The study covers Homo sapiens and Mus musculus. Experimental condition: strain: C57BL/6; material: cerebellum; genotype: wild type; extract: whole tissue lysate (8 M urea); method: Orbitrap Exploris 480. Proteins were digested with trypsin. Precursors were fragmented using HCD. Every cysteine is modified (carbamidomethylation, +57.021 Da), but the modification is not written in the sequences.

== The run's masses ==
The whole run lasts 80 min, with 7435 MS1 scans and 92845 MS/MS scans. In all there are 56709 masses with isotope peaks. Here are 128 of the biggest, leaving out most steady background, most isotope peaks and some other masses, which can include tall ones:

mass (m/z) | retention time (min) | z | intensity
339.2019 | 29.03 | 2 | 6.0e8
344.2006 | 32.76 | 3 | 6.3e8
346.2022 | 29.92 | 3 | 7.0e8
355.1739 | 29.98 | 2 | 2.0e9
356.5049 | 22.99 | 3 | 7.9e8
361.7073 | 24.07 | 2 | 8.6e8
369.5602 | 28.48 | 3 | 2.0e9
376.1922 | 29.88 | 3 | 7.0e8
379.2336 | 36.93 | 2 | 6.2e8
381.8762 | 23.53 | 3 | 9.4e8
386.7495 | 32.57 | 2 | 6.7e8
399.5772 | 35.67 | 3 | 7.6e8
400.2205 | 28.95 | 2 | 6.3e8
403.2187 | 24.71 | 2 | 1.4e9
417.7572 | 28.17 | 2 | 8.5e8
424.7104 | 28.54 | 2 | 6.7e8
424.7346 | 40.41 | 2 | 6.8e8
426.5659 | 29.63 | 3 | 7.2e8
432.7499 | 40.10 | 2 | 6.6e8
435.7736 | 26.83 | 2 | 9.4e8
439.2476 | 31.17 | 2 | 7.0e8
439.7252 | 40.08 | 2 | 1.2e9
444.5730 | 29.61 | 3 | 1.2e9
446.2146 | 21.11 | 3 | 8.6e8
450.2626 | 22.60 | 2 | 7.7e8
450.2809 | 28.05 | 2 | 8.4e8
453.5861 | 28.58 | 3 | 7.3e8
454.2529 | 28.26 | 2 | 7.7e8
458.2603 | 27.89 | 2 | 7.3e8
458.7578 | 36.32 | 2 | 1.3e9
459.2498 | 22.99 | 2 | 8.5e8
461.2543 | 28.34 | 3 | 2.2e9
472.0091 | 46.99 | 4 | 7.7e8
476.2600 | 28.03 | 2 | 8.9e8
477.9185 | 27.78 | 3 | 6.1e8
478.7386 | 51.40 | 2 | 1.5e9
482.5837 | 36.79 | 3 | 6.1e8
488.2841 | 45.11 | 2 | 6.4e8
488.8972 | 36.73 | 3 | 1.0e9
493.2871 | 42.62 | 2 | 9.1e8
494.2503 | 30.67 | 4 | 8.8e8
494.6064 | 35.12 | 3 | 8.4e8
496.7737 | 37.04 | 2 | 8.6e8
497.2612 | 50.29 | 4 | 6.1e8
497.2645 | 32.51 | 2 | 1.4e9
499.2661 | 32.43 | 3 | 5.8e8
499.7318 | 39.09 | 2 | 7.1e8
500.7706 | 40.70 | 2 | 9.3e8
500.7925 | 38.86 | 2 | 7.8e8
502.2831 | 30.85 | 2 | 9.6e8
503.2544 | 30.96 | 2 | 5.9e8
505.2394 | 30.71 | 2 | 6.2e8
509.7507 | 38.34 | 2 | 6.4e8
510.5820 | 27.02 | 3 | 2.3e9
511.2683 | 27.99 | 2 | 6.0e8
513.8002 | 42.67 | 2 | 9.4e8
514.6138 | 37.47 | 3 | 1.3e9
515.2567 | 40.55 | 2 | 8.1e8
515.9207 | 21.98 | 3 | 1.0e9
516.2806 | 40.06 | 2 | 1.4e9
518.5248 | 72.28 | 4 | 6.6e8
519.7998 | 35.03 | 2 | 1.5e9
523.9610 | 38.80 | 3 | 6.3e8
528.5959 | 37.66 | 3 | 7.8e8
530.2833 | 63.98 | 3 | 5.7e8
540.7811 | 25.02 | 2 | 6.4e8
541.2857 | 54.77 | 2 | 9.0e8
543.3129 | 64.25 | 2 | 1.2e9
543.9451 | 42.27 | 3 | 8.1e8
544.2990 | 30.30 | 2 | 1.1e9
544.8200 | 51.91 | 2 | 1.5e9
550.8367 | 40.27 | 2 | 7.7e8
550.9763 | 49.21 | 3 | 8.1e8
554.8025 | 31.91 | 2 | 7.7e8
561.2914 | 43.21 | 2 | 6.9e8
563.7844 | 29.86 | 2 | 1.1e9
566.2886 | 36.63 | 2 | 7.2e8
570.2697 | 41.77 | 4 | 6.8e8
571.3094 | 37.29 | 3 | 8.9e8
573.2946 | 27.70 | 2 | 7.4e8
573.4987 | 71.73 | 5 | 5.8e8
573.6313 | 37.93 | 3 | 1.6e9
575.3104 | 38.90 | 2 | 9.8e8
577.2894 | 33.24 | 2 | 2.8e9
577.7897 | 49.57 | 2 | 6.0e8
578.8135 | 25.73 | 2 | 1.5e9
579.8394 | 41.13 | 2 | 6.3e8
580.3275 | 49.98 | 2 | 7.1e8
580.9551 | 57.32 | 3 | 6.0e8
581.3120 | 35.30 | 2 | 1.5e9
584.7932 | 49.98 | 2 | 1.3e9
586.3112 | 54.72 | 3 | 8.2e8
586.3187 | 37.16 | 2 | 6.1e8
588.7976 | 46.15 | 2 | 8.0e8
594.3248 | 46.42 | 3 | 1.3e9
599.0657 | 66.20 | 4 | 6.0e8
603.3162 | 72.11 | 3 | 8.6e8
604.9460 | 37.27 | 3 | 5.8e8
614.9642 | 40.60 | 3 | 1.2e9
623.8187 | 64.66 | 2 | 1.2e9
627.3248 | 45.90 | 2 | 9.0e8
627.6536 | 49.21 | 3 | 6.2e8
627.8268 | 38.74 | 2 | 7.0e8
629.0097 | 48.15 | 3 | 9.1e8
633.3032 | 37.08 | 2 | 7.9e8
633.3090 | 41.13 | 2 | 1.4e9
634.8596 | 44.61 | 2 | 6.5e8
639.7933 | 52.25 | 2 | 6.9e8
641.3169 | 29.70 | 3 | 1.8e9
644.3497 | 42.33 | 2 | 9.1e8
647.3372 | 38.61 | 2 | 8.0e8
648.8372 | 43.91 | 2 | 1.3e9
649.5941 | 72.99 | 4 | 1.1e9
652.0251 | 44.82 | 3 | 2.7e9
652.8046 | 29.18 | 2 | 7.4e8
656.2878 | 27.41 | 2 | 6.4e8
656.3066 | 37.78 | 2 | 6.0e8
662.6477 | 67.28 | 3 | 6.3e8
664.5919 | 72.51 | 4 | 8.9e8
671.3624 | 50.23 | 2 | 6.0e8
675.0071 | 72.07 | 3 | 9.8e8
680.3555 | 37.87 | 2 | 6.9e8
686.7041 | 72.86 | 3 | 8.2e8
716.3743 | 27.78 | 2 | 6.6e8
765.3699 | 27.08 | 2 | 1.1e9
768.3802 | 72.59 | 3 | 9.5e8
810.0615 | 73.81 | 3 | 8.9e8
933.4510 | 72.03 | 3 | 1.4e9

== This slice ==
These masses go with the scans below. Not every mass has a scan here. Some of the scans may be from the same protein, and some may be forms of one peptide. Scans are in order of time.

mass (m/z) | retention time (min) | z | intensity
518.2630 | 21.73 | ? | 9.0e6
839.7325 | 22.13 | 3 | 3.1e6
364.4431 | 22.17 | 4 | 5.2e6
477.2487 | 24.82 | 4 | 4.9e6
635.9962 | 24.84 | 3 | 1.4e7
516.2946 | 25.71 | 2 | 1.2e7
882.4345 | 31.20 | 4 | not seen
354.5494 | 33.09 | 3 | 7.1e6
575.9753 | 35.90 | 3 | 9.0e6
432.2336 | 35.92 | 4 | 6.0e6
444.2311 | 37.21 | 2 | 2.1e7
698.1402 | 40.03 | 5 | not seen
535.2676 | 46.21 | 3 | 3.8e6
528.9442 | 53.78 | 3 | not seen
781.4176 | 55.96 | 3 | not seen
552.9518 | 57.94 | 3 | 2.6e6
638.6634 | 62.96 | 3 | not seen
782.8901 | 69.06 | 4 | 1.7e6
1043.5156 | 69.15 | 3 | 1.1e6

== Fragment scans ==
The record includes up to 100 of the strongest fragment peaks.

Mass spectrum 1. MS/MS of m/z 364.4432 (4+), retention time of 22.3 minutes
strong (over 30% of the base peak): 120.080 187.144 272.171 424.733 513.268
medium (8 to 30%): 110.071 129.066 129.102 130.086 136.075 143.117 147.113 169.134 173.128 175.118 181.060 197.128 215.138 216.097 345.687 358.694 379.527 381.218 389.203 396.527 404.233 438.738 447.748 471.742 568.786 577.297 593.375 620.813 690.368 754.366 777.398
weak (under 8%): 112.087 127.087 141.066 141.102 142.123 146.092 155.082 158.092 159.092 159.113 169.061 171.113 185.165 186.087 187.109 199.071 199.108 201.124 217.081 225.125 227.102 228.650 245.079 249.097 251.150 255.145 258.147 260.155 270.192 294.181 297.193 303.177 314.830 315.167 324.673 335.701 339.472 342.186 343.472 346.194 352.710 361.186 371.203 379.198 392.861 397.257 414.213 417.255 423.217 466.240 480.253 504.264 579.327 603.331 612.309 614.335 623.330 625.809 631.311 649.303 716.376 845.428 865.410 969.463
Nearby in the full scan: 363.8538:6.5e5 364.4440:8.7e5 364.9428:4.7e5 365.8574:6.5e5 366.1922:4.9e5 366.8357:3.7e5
Possible sequences:
1. TLSQMSHRLEPR, 99%
Source protein: Rap guanine nucleotide exchange factor 4 (Rapgef4, Q9EQZ6)
Fragment matches:
  110.071 imm(H)
  112.087 imm(R-NH3)
  158.092 y1-NH3+
  175.118 y1+
  187.144 a2+
  197.128 b2-H2O+
  215.138 b2+
  255.145 y2-NH3+
  272.171 y2+
  335.701 y5++
  404.233 y6++
  414.213 y10+++
  438.738 y7-H2O++
  447.748 y7++
  504.264 y8-H2O++
  513.268 y8++
  568.786 y9-NH3++
  577.297 y9++
  620.813 y10++

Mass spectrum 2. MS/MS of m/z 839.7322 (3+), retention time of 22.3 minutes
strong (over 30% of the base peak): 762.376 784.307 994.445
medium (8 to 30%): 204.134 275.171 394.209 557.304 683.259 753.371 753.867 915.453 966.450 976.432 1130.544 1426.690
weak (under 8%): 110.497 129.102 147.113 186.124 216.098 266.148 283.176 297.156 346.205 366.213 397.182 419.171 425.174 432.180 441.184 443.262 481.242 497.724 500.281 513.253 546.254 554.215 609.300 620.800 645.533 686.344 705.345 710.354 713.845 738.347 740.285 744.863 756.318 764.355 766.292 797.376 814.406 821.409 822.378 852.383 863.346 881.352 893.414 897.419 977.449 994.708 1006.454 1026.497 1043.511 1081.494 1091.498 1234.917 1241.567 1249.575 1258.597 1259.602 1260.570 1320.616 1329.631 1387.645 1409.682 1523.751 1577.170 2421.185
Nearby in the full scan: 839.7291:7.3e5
Possible sequences:
1. TEGHEETPLPPAQSQTQEGGPAAGK, 99%
Source protein: Microtubule-associated protein 6 (Map6, Q7TSJ2)
Fragment matches:
  129.102 y1-H2O+
  147.113 y1+
  186.124 y2-H2O+
  204.134 y2+
  216.098 int QS
  266.148 int PPA
  275.171 y3+
  297.156 int PAQ
  346.205 y4+
  394.209 int PPAQ
  397.182 a4+
  425.174 b4+
  432.180 b8-H2O++
  441.184 b8++
  443.262 y5+
  481.242 int PPAQS
  497.724 b9++
  500.281 y6+
  513.253 y11-H2O++
  546.254 b10++
  554.215 b5+
  557.304 y7+
  609.300 int PPAQSQ
  620.800 y13-H2O++
  683.259 b6+
  686.344 y8+
  705.345 y15-NH3++
  713.845 y15++
  753.371 y16-H2O++
  753.867 y16-NH3++
  756.318 a7+
  762.376 y16++
  766.292 b7-H2O+
  784.307 b7+
  797.376 y9-NH3+
  814.406 y9+
  852.383 b16++
  863.346 b8-H2O+
  881.352 b8+
  915.453 y10+
  966.450 a9+
  976.432 b9-H2O+
  994.445 b9+
  1026.497 y11-NH3+
  1043.511 y11+
  1091.498 b10+
  1130.544 y12+
  1241.567 b12-H2O+
  1258.597 y13+
  1259.602 b12+
  1329.631 y14+
  1387.645 b13+
  1409.682 y15-NH3+
  1426.690 y15+
  1523.751 y16+

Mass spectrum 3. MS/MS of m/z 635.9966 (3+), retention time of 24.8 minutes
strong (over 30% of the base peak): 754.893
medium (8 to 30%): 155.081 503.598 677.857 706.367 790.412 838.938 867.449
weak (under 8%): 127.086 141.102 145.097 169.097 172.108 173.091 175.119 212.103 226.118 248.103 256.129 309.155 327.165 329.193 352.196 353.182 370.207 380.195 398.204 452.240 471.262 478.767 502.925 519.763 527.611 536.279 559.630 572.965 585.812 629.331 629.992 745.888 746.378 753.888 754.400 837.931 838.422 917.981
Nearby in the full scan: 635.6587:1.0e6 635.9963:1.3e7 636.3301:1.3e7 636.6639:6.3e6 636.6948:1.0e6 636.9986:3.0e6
Possible sequences:
1. ATGPAPGPSVDRETVAAPGR, 99%
Source protein: Microtubule-associated protein 6 (Map6, Q7TSJ2)
Fragment matches:
  141.102 int PA-CO
  145.097 a2+
  155.081 b2-H2O+
  169.097 int PA
  173.091 b2+
  175.119 y1+
  212.103 b3-H2O+
  226.118 int GPA
  256.129 int TGP
  309.155 b4-H2O+
  327.165 b4+
  329.193 y3+
  370.207 a5+
  380.195 b5-H2O+
  398.204 b5+
  471.262 y5+
  478.767 y9++
  536.279 y10++
  559.630 y17+++
  585.812 y11++
  629.331 y12++
  629.992 p-H2O+++
  677.857 y13++
  706.367 y14++
  745.888 y15-H2O++
  746.378 y15-NH3++
  753.888 b16++
  754.893 y15++
  790.412 y16++
  837.931 b18++
  838.938 y17++
  867.449 y18++
  917.981 y19++

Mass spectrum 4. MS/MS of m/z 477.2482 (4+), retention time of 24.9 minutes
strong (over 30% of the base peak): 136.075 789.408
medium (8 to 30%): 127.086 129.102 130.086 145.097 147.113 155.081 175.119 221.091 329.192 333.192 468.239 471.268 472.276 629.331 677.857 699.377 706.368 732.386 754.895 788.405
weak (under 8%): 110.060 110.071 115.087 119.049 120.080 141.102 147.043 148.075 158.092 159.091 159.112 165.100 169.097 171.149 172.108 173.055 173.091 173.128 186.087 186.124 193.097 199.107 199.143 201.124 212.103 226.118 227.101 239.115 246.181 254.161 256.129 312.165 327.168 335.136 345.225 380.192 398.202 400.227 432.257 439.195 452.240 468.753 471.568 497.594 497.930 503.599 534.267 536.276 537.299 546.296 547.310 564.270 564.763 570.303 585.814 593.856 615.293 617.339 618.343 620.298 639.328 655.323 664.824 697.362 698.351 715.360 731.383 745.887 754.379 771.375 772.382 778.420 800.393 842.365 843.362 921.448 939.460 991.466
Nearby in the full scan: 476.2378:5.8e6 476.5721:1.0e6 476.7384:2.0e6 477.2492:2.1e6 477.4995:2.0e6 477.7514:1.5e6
The same neutral mass as scan 3, at another charge and at about the same time. Shared peaks include scan 3's y3+, y5+, y10++, y11++, y12++, y13++, y14++ and y15++.
Possible sequences:
1. ATGPAPGPSVDRETVAAPGR, 99%
Source protein: Microtubule-associated protein 6 (Map6, Q7TSJ2)
Fragment matches:
  145.097 a2+
  155.081 b2-H2O+
  158.092 y1-NH3+
  165.100 y3++
  173.091 b2+
  175.119 y1+
  212.103 b3-H2O+
  226.118 int GPA
  256.129 int TGP
  312.165 y3-NH3+
  327.168 b4+
  329.192 y3+
  380.192 b5-H2O+
  398.202 b5+
  400.227 y4+
  452.240 y13+++
  471.268 y5+
  503.599 y15+++
  534.267 b7-H2O+
  536.276 y10++
  585.814 y11++
  629.331 y12++
  677.857 y13++
  697.362 y14-H2O++
  706.368 y14++
  745.887 y15-H2O++
  754.895 y15++

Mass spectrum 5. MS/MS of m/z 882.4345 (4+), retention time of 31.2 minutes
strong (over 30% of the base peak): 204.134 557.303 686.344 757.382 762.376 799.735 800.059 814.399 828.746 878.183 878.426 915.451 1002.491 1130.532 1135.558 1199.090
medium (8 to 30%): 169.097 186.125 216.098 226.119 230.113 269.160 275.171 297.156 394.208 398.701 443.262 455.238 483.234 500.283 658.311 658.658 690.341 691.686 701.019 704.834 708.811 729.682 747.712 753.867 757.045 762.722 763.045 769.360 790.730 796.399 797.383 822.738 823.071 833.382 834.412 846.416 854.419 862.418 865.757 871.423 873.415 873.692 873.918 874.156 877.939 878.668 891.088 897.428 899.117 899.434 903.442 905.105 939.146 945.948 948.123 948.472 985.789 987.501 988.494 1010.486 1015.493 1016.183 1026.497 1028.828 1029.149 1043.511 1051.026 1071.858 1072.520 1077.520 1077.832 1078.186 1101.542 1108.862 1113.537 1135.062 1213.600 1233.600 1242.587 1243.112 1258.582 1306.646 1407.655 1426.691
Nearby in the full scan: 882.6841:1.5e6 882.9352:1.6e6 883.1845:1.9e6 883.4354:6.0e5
Possible sequences:
1. AGPAWMVTRNEGHEEKPLPPAQSQTQEGGPAAGK, 99%
Source protein: Microtubule-associated protein 6 (Map6, Q7TSJ2)
Fragment matches:
  169.097 int PA
  186.125 y2-H2O+
  204.134 y2+
  216.098 int QS
  226.119 b3+
  230.113 int QT
  269.160 a4+
  275.171 y3+
  297.156 b4+
  394.208 int PPAQ
  398.701 y9-H2O++
  443.262 y5+
  455.238 a5+
  483.234 b5+
  500.283 y6+
  557.303 y7+
  686.344 y8+
  701.019 b19+++
  704.834 y15-H2O++
  753.867 y16-NH3++
  757.045 b21+++
  757.382 b21+++ isotope
  762.376 y16++
  796.399 y9-H2O+
  797.383 y9-NH3+
  799.735 b22+++
  814.399 b8+
  828.746 b23+++
  833.382 b15++
  871.423 b24+++
  877.939 p-H2O++++
  878.183 p-NH3++++
  878.426 p-NH3++++ isotope
  897.428 b16++
  905.105 b25+++
  915.451 y10+
  945.948 b17++
  987.501 y20-NH3++
  1002.491 b18++
  1015.493 y29+++
  1026.497 y11-NH3+
  1028.828 b29+++
  1043.511 y11+
  1051.026 b19++
  1077.520 y30+++
  1113.537 y12-NH3+
  1130.532 y12+
  1135.062 b21++
  1135.558 b21++ isotope
  1199.090 b22++
  1213.600 b11+
  1233.600 b23-H2O++
  1242.587 b23++
  1258.582 y13+
  1306.646 b24++
  1407.655 b13+
  1426.691 y15+

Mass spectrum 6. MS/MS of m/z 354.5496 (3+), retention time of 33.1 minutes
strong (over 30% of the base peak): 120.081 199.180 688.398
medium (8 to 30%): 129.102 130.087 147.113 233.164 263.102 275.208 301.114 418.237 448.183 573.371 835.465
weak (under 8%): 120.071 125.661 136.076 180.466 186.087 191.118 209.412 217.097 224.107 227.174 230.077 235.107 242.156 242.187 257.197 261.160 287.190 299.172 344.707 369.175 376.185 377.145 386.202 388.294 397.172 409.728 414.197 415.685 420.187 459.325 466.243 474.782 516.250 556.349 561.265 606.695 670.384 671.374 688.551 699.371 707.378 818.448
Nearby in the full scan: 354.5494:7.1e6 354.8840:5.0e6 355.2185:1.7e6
Possible sequences:
1. ILFDNAIKK, 99%
Source protein: Asparagine synthetase [glutamine-hydrolyzing] (Asns, Q61024)
Fragment matches:
  120.081 imm(F)
  129.102 y1-H2O+
  130.087 y1-NH3+
  147.113 y1+
  186.087 int NA
  199.180 a2+
  227.174 b2+
  230.077 int DN
  233.164 int LF-CO
  235.107 int FD-CO
  242.187 int IK
  257.197 y2-H2O+
  261.160 int LF
  263.102 int FD
  275.208 y2+
  287.190 y5++
  299.172 int NAI
  301.114 int DNA
  344.707 y6++
  376.185 int LFD
  377.145 int FDN
  388.294 y3+
  409.728 y7-NH3++
  414.197 int DNAI
  418.237 y7++
  448.183 int FDNA
  459.325 y4+
  474.782 y8++
  556.349 y5-NH3+
  573.371 y5+
  670.384 y6-H2O+
  671.374 y6-NH3+
  688.398 y6+
  818.448 y7-NH3+
  835.465 y7+

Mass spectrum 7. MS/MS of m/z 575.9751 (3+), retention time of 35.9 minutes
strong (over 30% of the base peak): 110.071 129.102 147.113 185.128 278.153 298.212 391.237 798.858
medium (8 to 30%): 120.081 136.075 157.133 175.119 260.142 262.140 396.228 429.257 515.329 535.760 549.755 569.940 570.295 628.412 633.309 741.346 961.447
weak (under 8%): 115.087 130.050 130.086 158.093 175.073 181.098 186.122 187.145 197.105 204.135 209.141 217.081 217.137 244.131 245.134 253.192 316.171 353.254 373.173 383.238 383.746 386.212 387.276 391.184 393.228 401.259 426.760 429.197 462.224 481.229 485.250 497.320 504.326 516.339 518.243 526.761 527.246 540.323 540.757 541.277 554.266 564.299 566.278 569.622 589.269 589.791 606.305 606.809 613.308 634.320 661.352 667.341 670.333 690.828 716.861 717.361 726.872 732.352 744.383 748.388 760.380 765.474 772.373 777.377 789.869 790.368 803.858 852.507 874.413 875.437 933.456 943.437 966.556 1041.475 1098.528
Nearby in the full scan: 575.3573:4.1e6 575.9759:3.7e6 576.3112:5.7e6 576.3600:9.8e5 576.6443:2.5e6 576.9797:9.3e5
Possible sequences:
1. NVRDQFNSHIQLVR, 99%
Source protein: RING finger protein 214 (Rnf214, Q8BFU3)
Fragment matches:
  110.071 imm(H)
  120.081 imm(F)
  158.093 y1-NH3+
  175.119 y1+
  186.122 a2+
  383.238 y6++
  387.276 y3+
  426.760 y7++
  429.197 b7-NH3++
  481.229 b8++
  485.250 b4+
  497.320 y4-H2O+
  515.329 y4+
  540.757 b9-H2O++
  549.755 b9++
  570.295 p-NH3+++
  606.305 b10++
  606.809 b10++ isotope
  613.308 b5+
  628.412 y5+
  670.333 b11++
  726.872 b12++
  748.388 y12-NH3++
  760.380 b6+
  765.474 y6+
  852.507 y7+
  874.413 b7+
  933.456 a8+
  943.437 b8-H2O+
  961.447 b8+
  966.556 y8+
  1098.528 b9+

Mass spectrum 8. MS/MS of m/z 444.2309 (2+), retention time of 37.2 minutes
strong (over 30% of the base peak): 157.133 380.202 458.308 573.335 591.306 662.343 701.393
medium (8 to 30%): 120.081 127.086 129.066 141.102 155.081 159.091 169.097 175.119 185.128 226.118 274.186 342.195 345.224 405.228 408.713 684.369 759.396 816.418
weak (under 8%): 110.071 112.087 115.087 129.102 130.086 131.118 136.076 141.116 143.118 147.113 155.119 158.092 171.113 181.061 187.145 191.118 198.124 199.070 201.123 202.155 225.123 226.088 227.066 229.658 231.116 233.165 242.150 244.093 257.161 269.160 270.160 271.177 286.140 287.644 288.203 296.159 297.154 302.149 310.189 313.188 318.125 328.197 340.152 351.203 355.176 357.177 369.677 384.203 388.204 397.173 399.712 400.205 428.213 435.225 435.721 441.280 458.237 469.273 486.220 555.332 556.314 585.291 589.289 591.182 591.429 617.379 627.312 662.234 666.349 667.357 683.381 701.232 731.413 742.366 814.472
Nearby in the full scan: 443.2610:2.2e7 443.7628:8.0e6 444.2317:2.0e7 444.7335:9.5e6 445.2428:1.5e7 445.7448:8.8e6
Possible sequences:
1. AGPAWMVR, 99%
Source protein: Microtubule-associated protein 6 (Map6, Q7TSJ2)
Fragment matches:
  112.087 imm(R-NH3)
  127.086 int GP-CO
  129.066 b2+
  141.102 int PA-CO
  155.081 int GP
  158.092 y1-NH3+
  159.091 imm(W)
  169.097 int PA
  175.119 y1+
  198.124 a3+
  226.118 b3+
  231.116 int MV
  257.161 y2-NH3+
  269.160 a4+
  274.186 y2+
  287.644 y4-NH3++
  296.159 y4++
  297.154 b4+
  318.125 int WM
  355.176 int PAW
  380.202 y6++
  388.204 y3-NH3+
  405.228 y3+
  408.713 y7++
  435.225 p-H2O++
  435.721 p-NH3++
  591.306 y4+
  662.343 y5+
  742.366 y6-NH3+
  759.396 y6+
  816.418 y7+
Looks chimeric with: ALQDLGLR, 2+, precursor 443.26. Ions: b2+ 185.128, y2+ 288.203, b3+ 313.188, y3+ 345.224, b4+ 428.213, y4+ 458.308, y5+ 573.335, y6+ 701.393, y7+ 814.472

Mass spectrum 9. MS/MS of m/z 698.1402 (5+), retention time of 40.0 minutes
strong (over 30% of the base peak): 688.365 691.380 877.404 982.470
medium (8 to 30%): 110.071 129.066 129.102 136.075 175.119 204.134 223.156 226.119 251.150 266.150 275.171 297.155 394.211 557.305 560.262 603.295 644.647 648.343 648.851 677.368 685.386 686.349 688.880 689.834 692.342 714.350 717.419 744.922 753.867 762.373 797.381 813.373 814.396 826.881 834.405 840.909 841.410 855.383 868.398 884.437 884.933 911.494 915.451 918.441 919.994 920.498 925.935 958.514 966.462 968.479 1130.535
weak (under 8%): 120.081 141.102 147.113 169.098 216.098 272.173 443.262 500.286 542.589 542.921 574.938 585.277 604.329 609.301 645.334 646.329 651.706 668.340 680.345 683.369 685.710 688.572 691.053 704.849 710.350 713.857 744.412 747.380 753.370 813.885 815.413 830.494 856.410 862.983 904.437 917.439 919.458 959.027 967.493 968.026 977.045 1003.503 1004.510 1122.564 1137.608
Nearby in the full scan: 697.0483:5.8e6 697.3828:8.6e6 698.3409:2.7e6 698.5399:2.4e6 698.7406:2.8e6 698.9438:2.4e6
Relative to scan 2, the neutral mass is about 969.49 Da heavier. Recurring here: scan 2's y5+, y6+, y7+, y8+, y10+, y12+, y15++ and y16++. Shifted by that mass, divided by the ion's charge: that scan's b8++ to 925.935 (b17++ here), b9++ to 982.470 (b18++ here).
Possible sequences:
1. AGPAWMVTRTEGHEETPLPPAQSQTQEGGPAAGK, 99%
Source protein: Microtubule-associated protein 6 (Map6, Q7TSJ2)
Fragment matches:
  110.071 imm(H)
  129.066 b2+
  129.102 y1-H2O+
  147.113 y1+
  204.134 y2+
  226.119 b3+
  266.150 int PPA
  275.171 y3+
  297.155 b4+
  394.211 int PPAQ
  443.262 y5+
  500.286 y6+
  557.305 y7+
  585.277 b16+++
  609.301 int PPAQSQ
  668.340 y8-H2O+
  686.349 y8+
  704.849 y15-H2O++
  713.857 y15++
  753.370 y16-H2O++
  753.867 y16-NH3++
  762.373 y16++
  797.381 y9-NH3+
  814.396 b8+
  826.881 b15++
  868.398 b16-H2O++
  877.404 b16++
  915.451 y10+
  925.935 b17++
  982.470 b18++
  1130.535 y12+

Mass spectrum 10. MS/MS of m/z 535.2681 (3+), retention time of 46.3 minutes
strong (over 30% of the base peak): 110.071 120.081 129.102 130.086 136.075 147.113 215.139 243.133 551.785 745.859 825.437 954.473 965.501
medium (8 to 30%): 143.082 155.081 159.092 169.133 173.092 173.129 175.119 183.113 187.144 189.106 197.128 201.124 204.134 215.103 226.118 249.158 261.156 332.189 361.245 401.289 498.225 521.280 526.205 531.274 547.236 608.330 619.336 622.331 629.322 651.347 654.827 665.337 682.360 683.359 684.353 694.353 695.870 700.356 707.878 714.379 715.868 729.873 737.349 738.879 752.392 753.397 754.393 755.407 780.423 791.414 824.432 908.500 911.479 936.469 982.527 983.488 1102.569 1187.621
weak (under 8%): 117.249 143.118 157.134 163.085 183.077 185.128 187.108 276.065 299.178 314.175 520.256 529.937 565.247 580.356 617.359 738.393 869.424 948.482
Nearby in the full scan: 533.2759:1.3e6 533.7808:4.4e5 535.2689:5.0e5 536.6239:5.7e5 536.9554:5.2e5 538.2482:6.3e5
Possible sequences: no reliable match

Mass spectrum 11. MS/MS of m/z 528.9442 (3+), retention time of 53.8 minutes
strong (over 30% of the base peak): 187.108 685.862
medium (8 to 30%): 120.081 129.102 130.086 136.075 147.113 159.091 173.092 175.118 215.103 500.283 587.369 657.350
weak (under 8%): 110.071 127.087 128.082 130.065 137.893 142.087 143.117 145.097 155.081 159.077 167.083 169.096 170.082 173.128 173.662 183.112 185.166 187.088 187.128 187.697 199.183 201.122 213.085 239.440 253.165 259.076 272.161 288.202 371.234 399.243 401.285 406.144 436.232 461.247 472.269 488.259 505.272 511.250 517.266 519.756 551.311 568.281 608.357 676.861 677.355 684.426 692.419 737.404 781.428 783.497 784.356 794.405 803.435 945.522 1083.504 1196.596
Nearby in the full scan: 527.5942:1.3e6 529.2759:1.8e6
Possible sequences:
1. DVGPDRAASEWLLR, 99%
Source protein: ATP synthase subunit s, mitochondrial (Dmac2l, Q9CRA7)
Fragment matches:
  127.087 int GP-CO
  155.081 int GP
  159.077 int AS
  159.091 imm(W)
  175.118 y1+
  187.108 a2+
  213.085 int PD
  215.103 b2+
  288.202 y2+
  401.285 y3+
  551.311 y9++
  587.369 y4+
  657.350 y11++
  676.861 y12-H2O++
  677.355 y12-NH3++
  685.862 y12++
  803.435 y6+
  945.522 y8+

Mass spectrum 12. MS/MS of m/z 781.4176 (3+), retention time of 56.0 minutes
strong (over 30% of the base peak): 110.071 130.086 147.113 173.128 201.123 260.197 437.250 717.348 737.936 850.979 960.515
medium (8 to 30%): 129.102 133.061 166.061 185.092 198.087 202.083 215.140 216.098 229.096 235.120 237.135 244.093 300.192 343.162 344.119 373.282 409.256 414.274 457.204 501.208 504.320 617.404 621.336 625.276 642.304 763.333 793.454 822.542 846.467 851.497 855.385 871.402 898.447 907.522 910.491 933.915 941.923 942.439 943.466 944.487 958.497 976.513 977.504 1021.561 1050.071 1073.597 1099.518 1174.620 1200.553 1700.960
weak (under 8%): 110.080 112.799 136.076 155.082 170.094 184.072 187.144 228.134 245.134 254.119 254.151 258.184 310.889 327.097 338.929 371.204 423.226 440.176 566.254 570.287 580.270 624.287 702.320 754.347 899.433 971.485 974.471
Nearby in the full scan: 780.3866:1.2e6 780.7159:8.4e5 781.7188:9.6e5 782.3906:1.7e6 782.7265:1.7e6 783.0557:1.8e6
Possible sequences:
1. DQGPMLPEPPKN[Deamidated]QSPVVLGPIK, 65%
2. DQGPMLPEPPKNQ[Deamidated]SPVVLGPIK, 20%
3. other, 15%
These differ only in where the modification sits.
Source protein: Microtubule-associated protein 6 (Map6, Q7TSJ2)
Fragment matches under the best match:
  129.102 y1-H2O+
  130.086 y1-NH3+
  147.113 y1+
  216.098 a2+
  244.093 b2+
  260.197 y2+
  414.274 y4+
  624.287 b6-H2O+
  625.276 b6-NH3+
  642.304 b6+
  717.348 b13++
  737.936 y14++
  793.454 y15-H2O++
  822.542 y8+
  850.979 y16++
  899.433 b17-H2O++
  907.522 y17++
  1021.561 y19++
  1050.071 y20++
  1700.960 y16+

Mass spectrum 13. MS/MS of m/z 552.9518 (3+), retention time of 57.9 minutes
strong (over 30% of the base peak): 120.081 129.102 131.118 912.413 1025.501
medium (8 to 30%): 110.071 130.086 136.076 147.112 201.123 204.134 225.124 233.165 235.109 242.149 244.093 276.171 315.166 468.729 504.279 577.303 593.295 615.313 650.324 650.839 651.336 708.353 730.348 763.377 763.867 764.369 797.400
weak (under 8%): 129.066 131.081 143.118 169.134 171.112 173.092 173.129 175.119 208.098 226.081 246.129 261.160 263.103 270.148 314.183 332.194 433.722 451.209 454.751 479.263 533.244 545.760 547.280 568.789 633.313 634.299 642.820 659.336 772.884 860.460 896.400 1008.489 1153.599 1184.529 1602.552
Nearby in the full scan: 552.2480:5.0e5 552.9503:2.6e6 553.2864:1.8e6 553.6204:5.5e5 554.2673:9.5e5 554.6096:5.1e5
Possible sequences:
1. LQDFKLDFGNFQGK, 99%
Source protein: Gamma-glutamylcyclotransferase (Ggct, Q9D7X8)
Fragment matches:
  120.081 imm(F)
  129.102 y1-H2O+
  130.086 y1-NH3+
  147.112 y1+
  204.134 y2+
  225.124 b2-NH3+
  235.109 int DF-CO
  242.149 b2+
  244.093 int QD
  263.103 int DF
  276.171 int FK
  314.183 y3-H2O+
  315.166 y3-NH3+
  332.194 y3+
  479.263 y4+
  504.279 int DFKL
  547.280 p-NH3+++
  568.789 y10-NH3++
  577.303 y10++
  593.295 y5+
  615.313 b5-NH3+
  650.324 y6+
  650.839 y11++
  651.336 y11++ isotope
  708.353 y12++
  763.377 y13-H2O++
  763.867 y13-NH3++
  764.369 y13-NH3++ isotope
  797.400 y7+
  860.460 b7+
  912.413 y8+
  1008.489 y9-NH3+
  1025.501 y9+
  1153.599 y10+

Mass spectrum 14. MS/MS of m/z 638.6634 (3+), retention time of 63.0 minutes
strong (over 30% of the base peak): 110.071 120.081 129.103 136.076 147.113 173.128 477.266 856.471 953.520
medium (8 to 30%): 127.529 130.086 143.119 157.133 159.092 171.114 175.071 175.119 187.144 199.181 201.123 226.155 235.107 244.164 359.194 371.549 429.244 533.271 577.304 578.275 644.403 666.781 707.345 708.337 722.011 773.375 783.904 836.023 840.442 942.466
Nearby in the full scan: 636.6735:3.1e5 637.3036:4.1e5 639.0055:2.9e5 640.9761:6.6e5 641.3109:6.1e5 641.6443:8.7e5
Possible sequences:
1. FSSYYLSLPPDMRIPK, 90%
Source protein: Asparagine synthetase [glutamine-hydrolyzing] (Asns, Q61024)
Fragment matches:
  120.081 imm(F)
  129.103 y1-H2O+
  130.086 y1-NH3+
  136.076 imm(Y)
  147.113 y1+
  173.128 int LS-CO
  175.071 int SS
  201.123 int LS
  226.155 y2-H2O+
  235.107 b2+
  244.164 y2+
  477.266 y8++
  840.442 y14++
  856.471 y7+
  953.520 y8+

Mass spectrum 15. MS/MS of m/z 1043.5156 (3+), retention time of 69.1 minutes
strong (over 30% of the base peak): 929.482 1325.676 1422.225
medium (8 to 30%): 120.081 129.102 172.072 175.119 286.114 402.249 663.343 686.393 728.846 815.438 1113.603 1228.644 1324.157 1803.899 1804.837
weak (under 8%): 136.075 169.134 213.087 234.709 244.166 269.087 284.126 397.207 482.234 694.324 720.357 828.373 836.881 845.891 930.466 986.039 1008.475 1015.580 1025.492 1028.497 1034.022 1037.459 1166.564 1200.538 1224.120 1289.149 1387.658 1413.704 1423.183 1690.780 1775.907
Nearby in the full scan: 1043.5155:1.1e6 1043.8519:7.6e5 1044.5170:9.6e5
Possible sequences:
1. NGNPVAENFRVEEFSLPDALNEGQVQVR, 99%
Source protein: Prostaglandin reductase 2 (Ptgr2, Q8VDQ1)
Fragment matches:
  120.081 imm(F)
  172.072 b2+
  175.119 y1+
  213.087 int PD
  269.087 b3-NH3+
  284.126 int PDA
  286.114 b3+
  397.207 int PVAE
  402.249 y3+
  482.234 b5+
  663.343 y12++
  686.393 y6+
  728.846 b13++
  815.438 y7+
  836.881 b15-H2O++
  845.891 b15++
  929.482 y8+
  1008.475 b18++
  1113.603 y10+
  1224.120 y21++
  1324.157 y23++
  1325.676 y12+
  1413.704 y25-NH3++
  1422.225 y25++
  1690.780 b15+

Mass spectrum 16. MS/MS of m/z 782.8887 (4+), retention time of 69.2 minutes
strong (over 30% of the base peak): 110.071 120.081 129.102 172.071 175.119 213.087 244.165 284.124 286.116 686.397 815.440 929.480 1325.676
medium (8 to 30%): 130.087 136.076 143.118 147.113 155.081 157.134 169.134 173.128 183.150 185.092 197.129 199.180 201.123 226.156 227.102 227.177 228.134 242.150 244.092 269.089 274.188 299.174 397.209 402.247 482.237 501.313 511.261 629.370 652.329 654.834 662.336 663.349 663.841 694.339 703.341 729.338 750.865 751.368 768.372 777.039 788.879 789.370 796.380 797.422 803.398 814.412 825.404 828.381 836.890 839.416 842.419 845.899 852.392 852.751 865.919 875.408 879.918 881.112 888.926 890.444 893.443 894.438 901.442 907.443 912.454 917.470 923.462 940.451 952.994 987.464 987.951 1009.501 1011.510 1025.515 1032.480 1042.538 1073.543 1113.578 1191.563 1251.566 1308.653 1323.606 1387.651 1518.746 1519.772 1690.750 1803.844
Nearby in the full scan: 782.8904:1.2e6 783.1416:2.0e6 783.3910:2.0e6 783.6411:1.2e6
The same neutral mass as scan 15, at another charge and at about the same time. Shared peaks include scan 15's b15++, y1+, y3+, y6+, y7+, y8+, y12+ and y12++.
Possible sequences:
1. NGNPVAENFRVEEFSLPDALNEGQVQVR, 99%
Source protein: Prostaglandin reductase 2 (Ptgr2, Q8VDQ1)
Fragment matches:
  120.081 imm(F)
  172.071 b2+
  175.119 y1+
  269.089 b3-NH3+
  274.188 y2+
  284.124 int PDA
  286.116 b3+
  299.174 int ALN
  397.209 int PVAE
  402.247 y3+
  482.237 b5+
  501.313 y4+
  629.370 y5+
  654.834 y12-NH3++
  663.349 y12++
  686.397 y6+
  797.422 y7-H2O+
  815.440 y7+
  836.890 b15-H2O++
  845.899 b15++
  893.443 b16-H2O++
  901.442 y16++
  912.454 y8-NH3+
  929.480 y8+
  1308.653 y12-NH3+
  1325.676 y12+
  1690.750 b15+
  1803.844 b16+

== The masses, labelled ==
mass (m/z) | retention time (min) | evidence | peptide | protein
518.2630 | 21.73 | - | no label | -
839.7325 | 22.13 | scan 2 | TEGHEETPLPPAQSQTQEGGPAAGK | Map6
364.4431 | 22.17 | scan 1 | TLSQMSHRLEPR | Rapgef4
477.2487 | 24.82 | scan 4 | ATGPAPGPSVDRETVAAPGR | Map6
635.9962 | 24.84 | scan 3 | ATGPAPGPSVDRETVAAPGR | Map6
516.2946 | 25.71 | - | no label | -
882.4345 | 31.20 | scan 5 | AGPAWMVTRNEGHEEKPLPPAQSQTQEGGPAAGK | Map6
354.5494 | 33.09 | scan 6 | ILFDNAIKK | Asns
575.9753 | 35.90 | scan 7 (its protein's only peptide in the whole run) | NVRDQFNSHIQLVR | Rnf214 (rests on one peptide)
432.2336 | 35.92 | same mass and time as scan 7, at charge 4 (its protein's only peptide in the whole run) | NVRDQFNSHIQLVR | Rnf214 (rests on one peptide)
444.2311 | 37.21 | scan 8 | AGPAWMVR | Map6
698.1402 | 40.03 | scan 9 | AGPAWMVTRTEGHEETPLPPAQSQTQEGGPAAGK | Map6
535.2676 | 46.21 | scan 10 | no label | -
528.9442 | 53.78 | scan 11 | DVGPDRAASEWLLR | Dmac2l
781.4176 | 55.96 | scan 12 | DQGPMLPEPPKN[Deamidated]QSPVVLGPIK (site uncertain) | Map6
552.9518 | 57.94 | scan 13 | LQDFKLDFGNFQGK | Ggct
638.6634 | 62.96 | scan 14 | FSSYYLSLPPDMRIPK | Asns
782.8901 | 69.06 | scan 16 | NGNPVAENFRVEEFSLPDALNEGQVQVR | Ptgr2
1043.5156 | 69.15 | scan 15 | NGNPVAENFRVEEFSLPDALNEGQVQVR | Ptgr2

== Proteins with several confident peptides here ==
- Scans 2, 3, 4, 5, 8, 9 and 12: 6 peptides of Microtubule-associated protein 6 (Map6, Q7TSJ2). These scans cover residues 78-97, 239-272, 331-364, 377-384 and 819-840 of its 906 residues.
- Scans 6 and 14: 2 peptides of Asparagine synthetase [glutamine-hydrolyzing] (Asns, Q61024). These scans cover residues 237-245 and 425-440 of its 561 residues.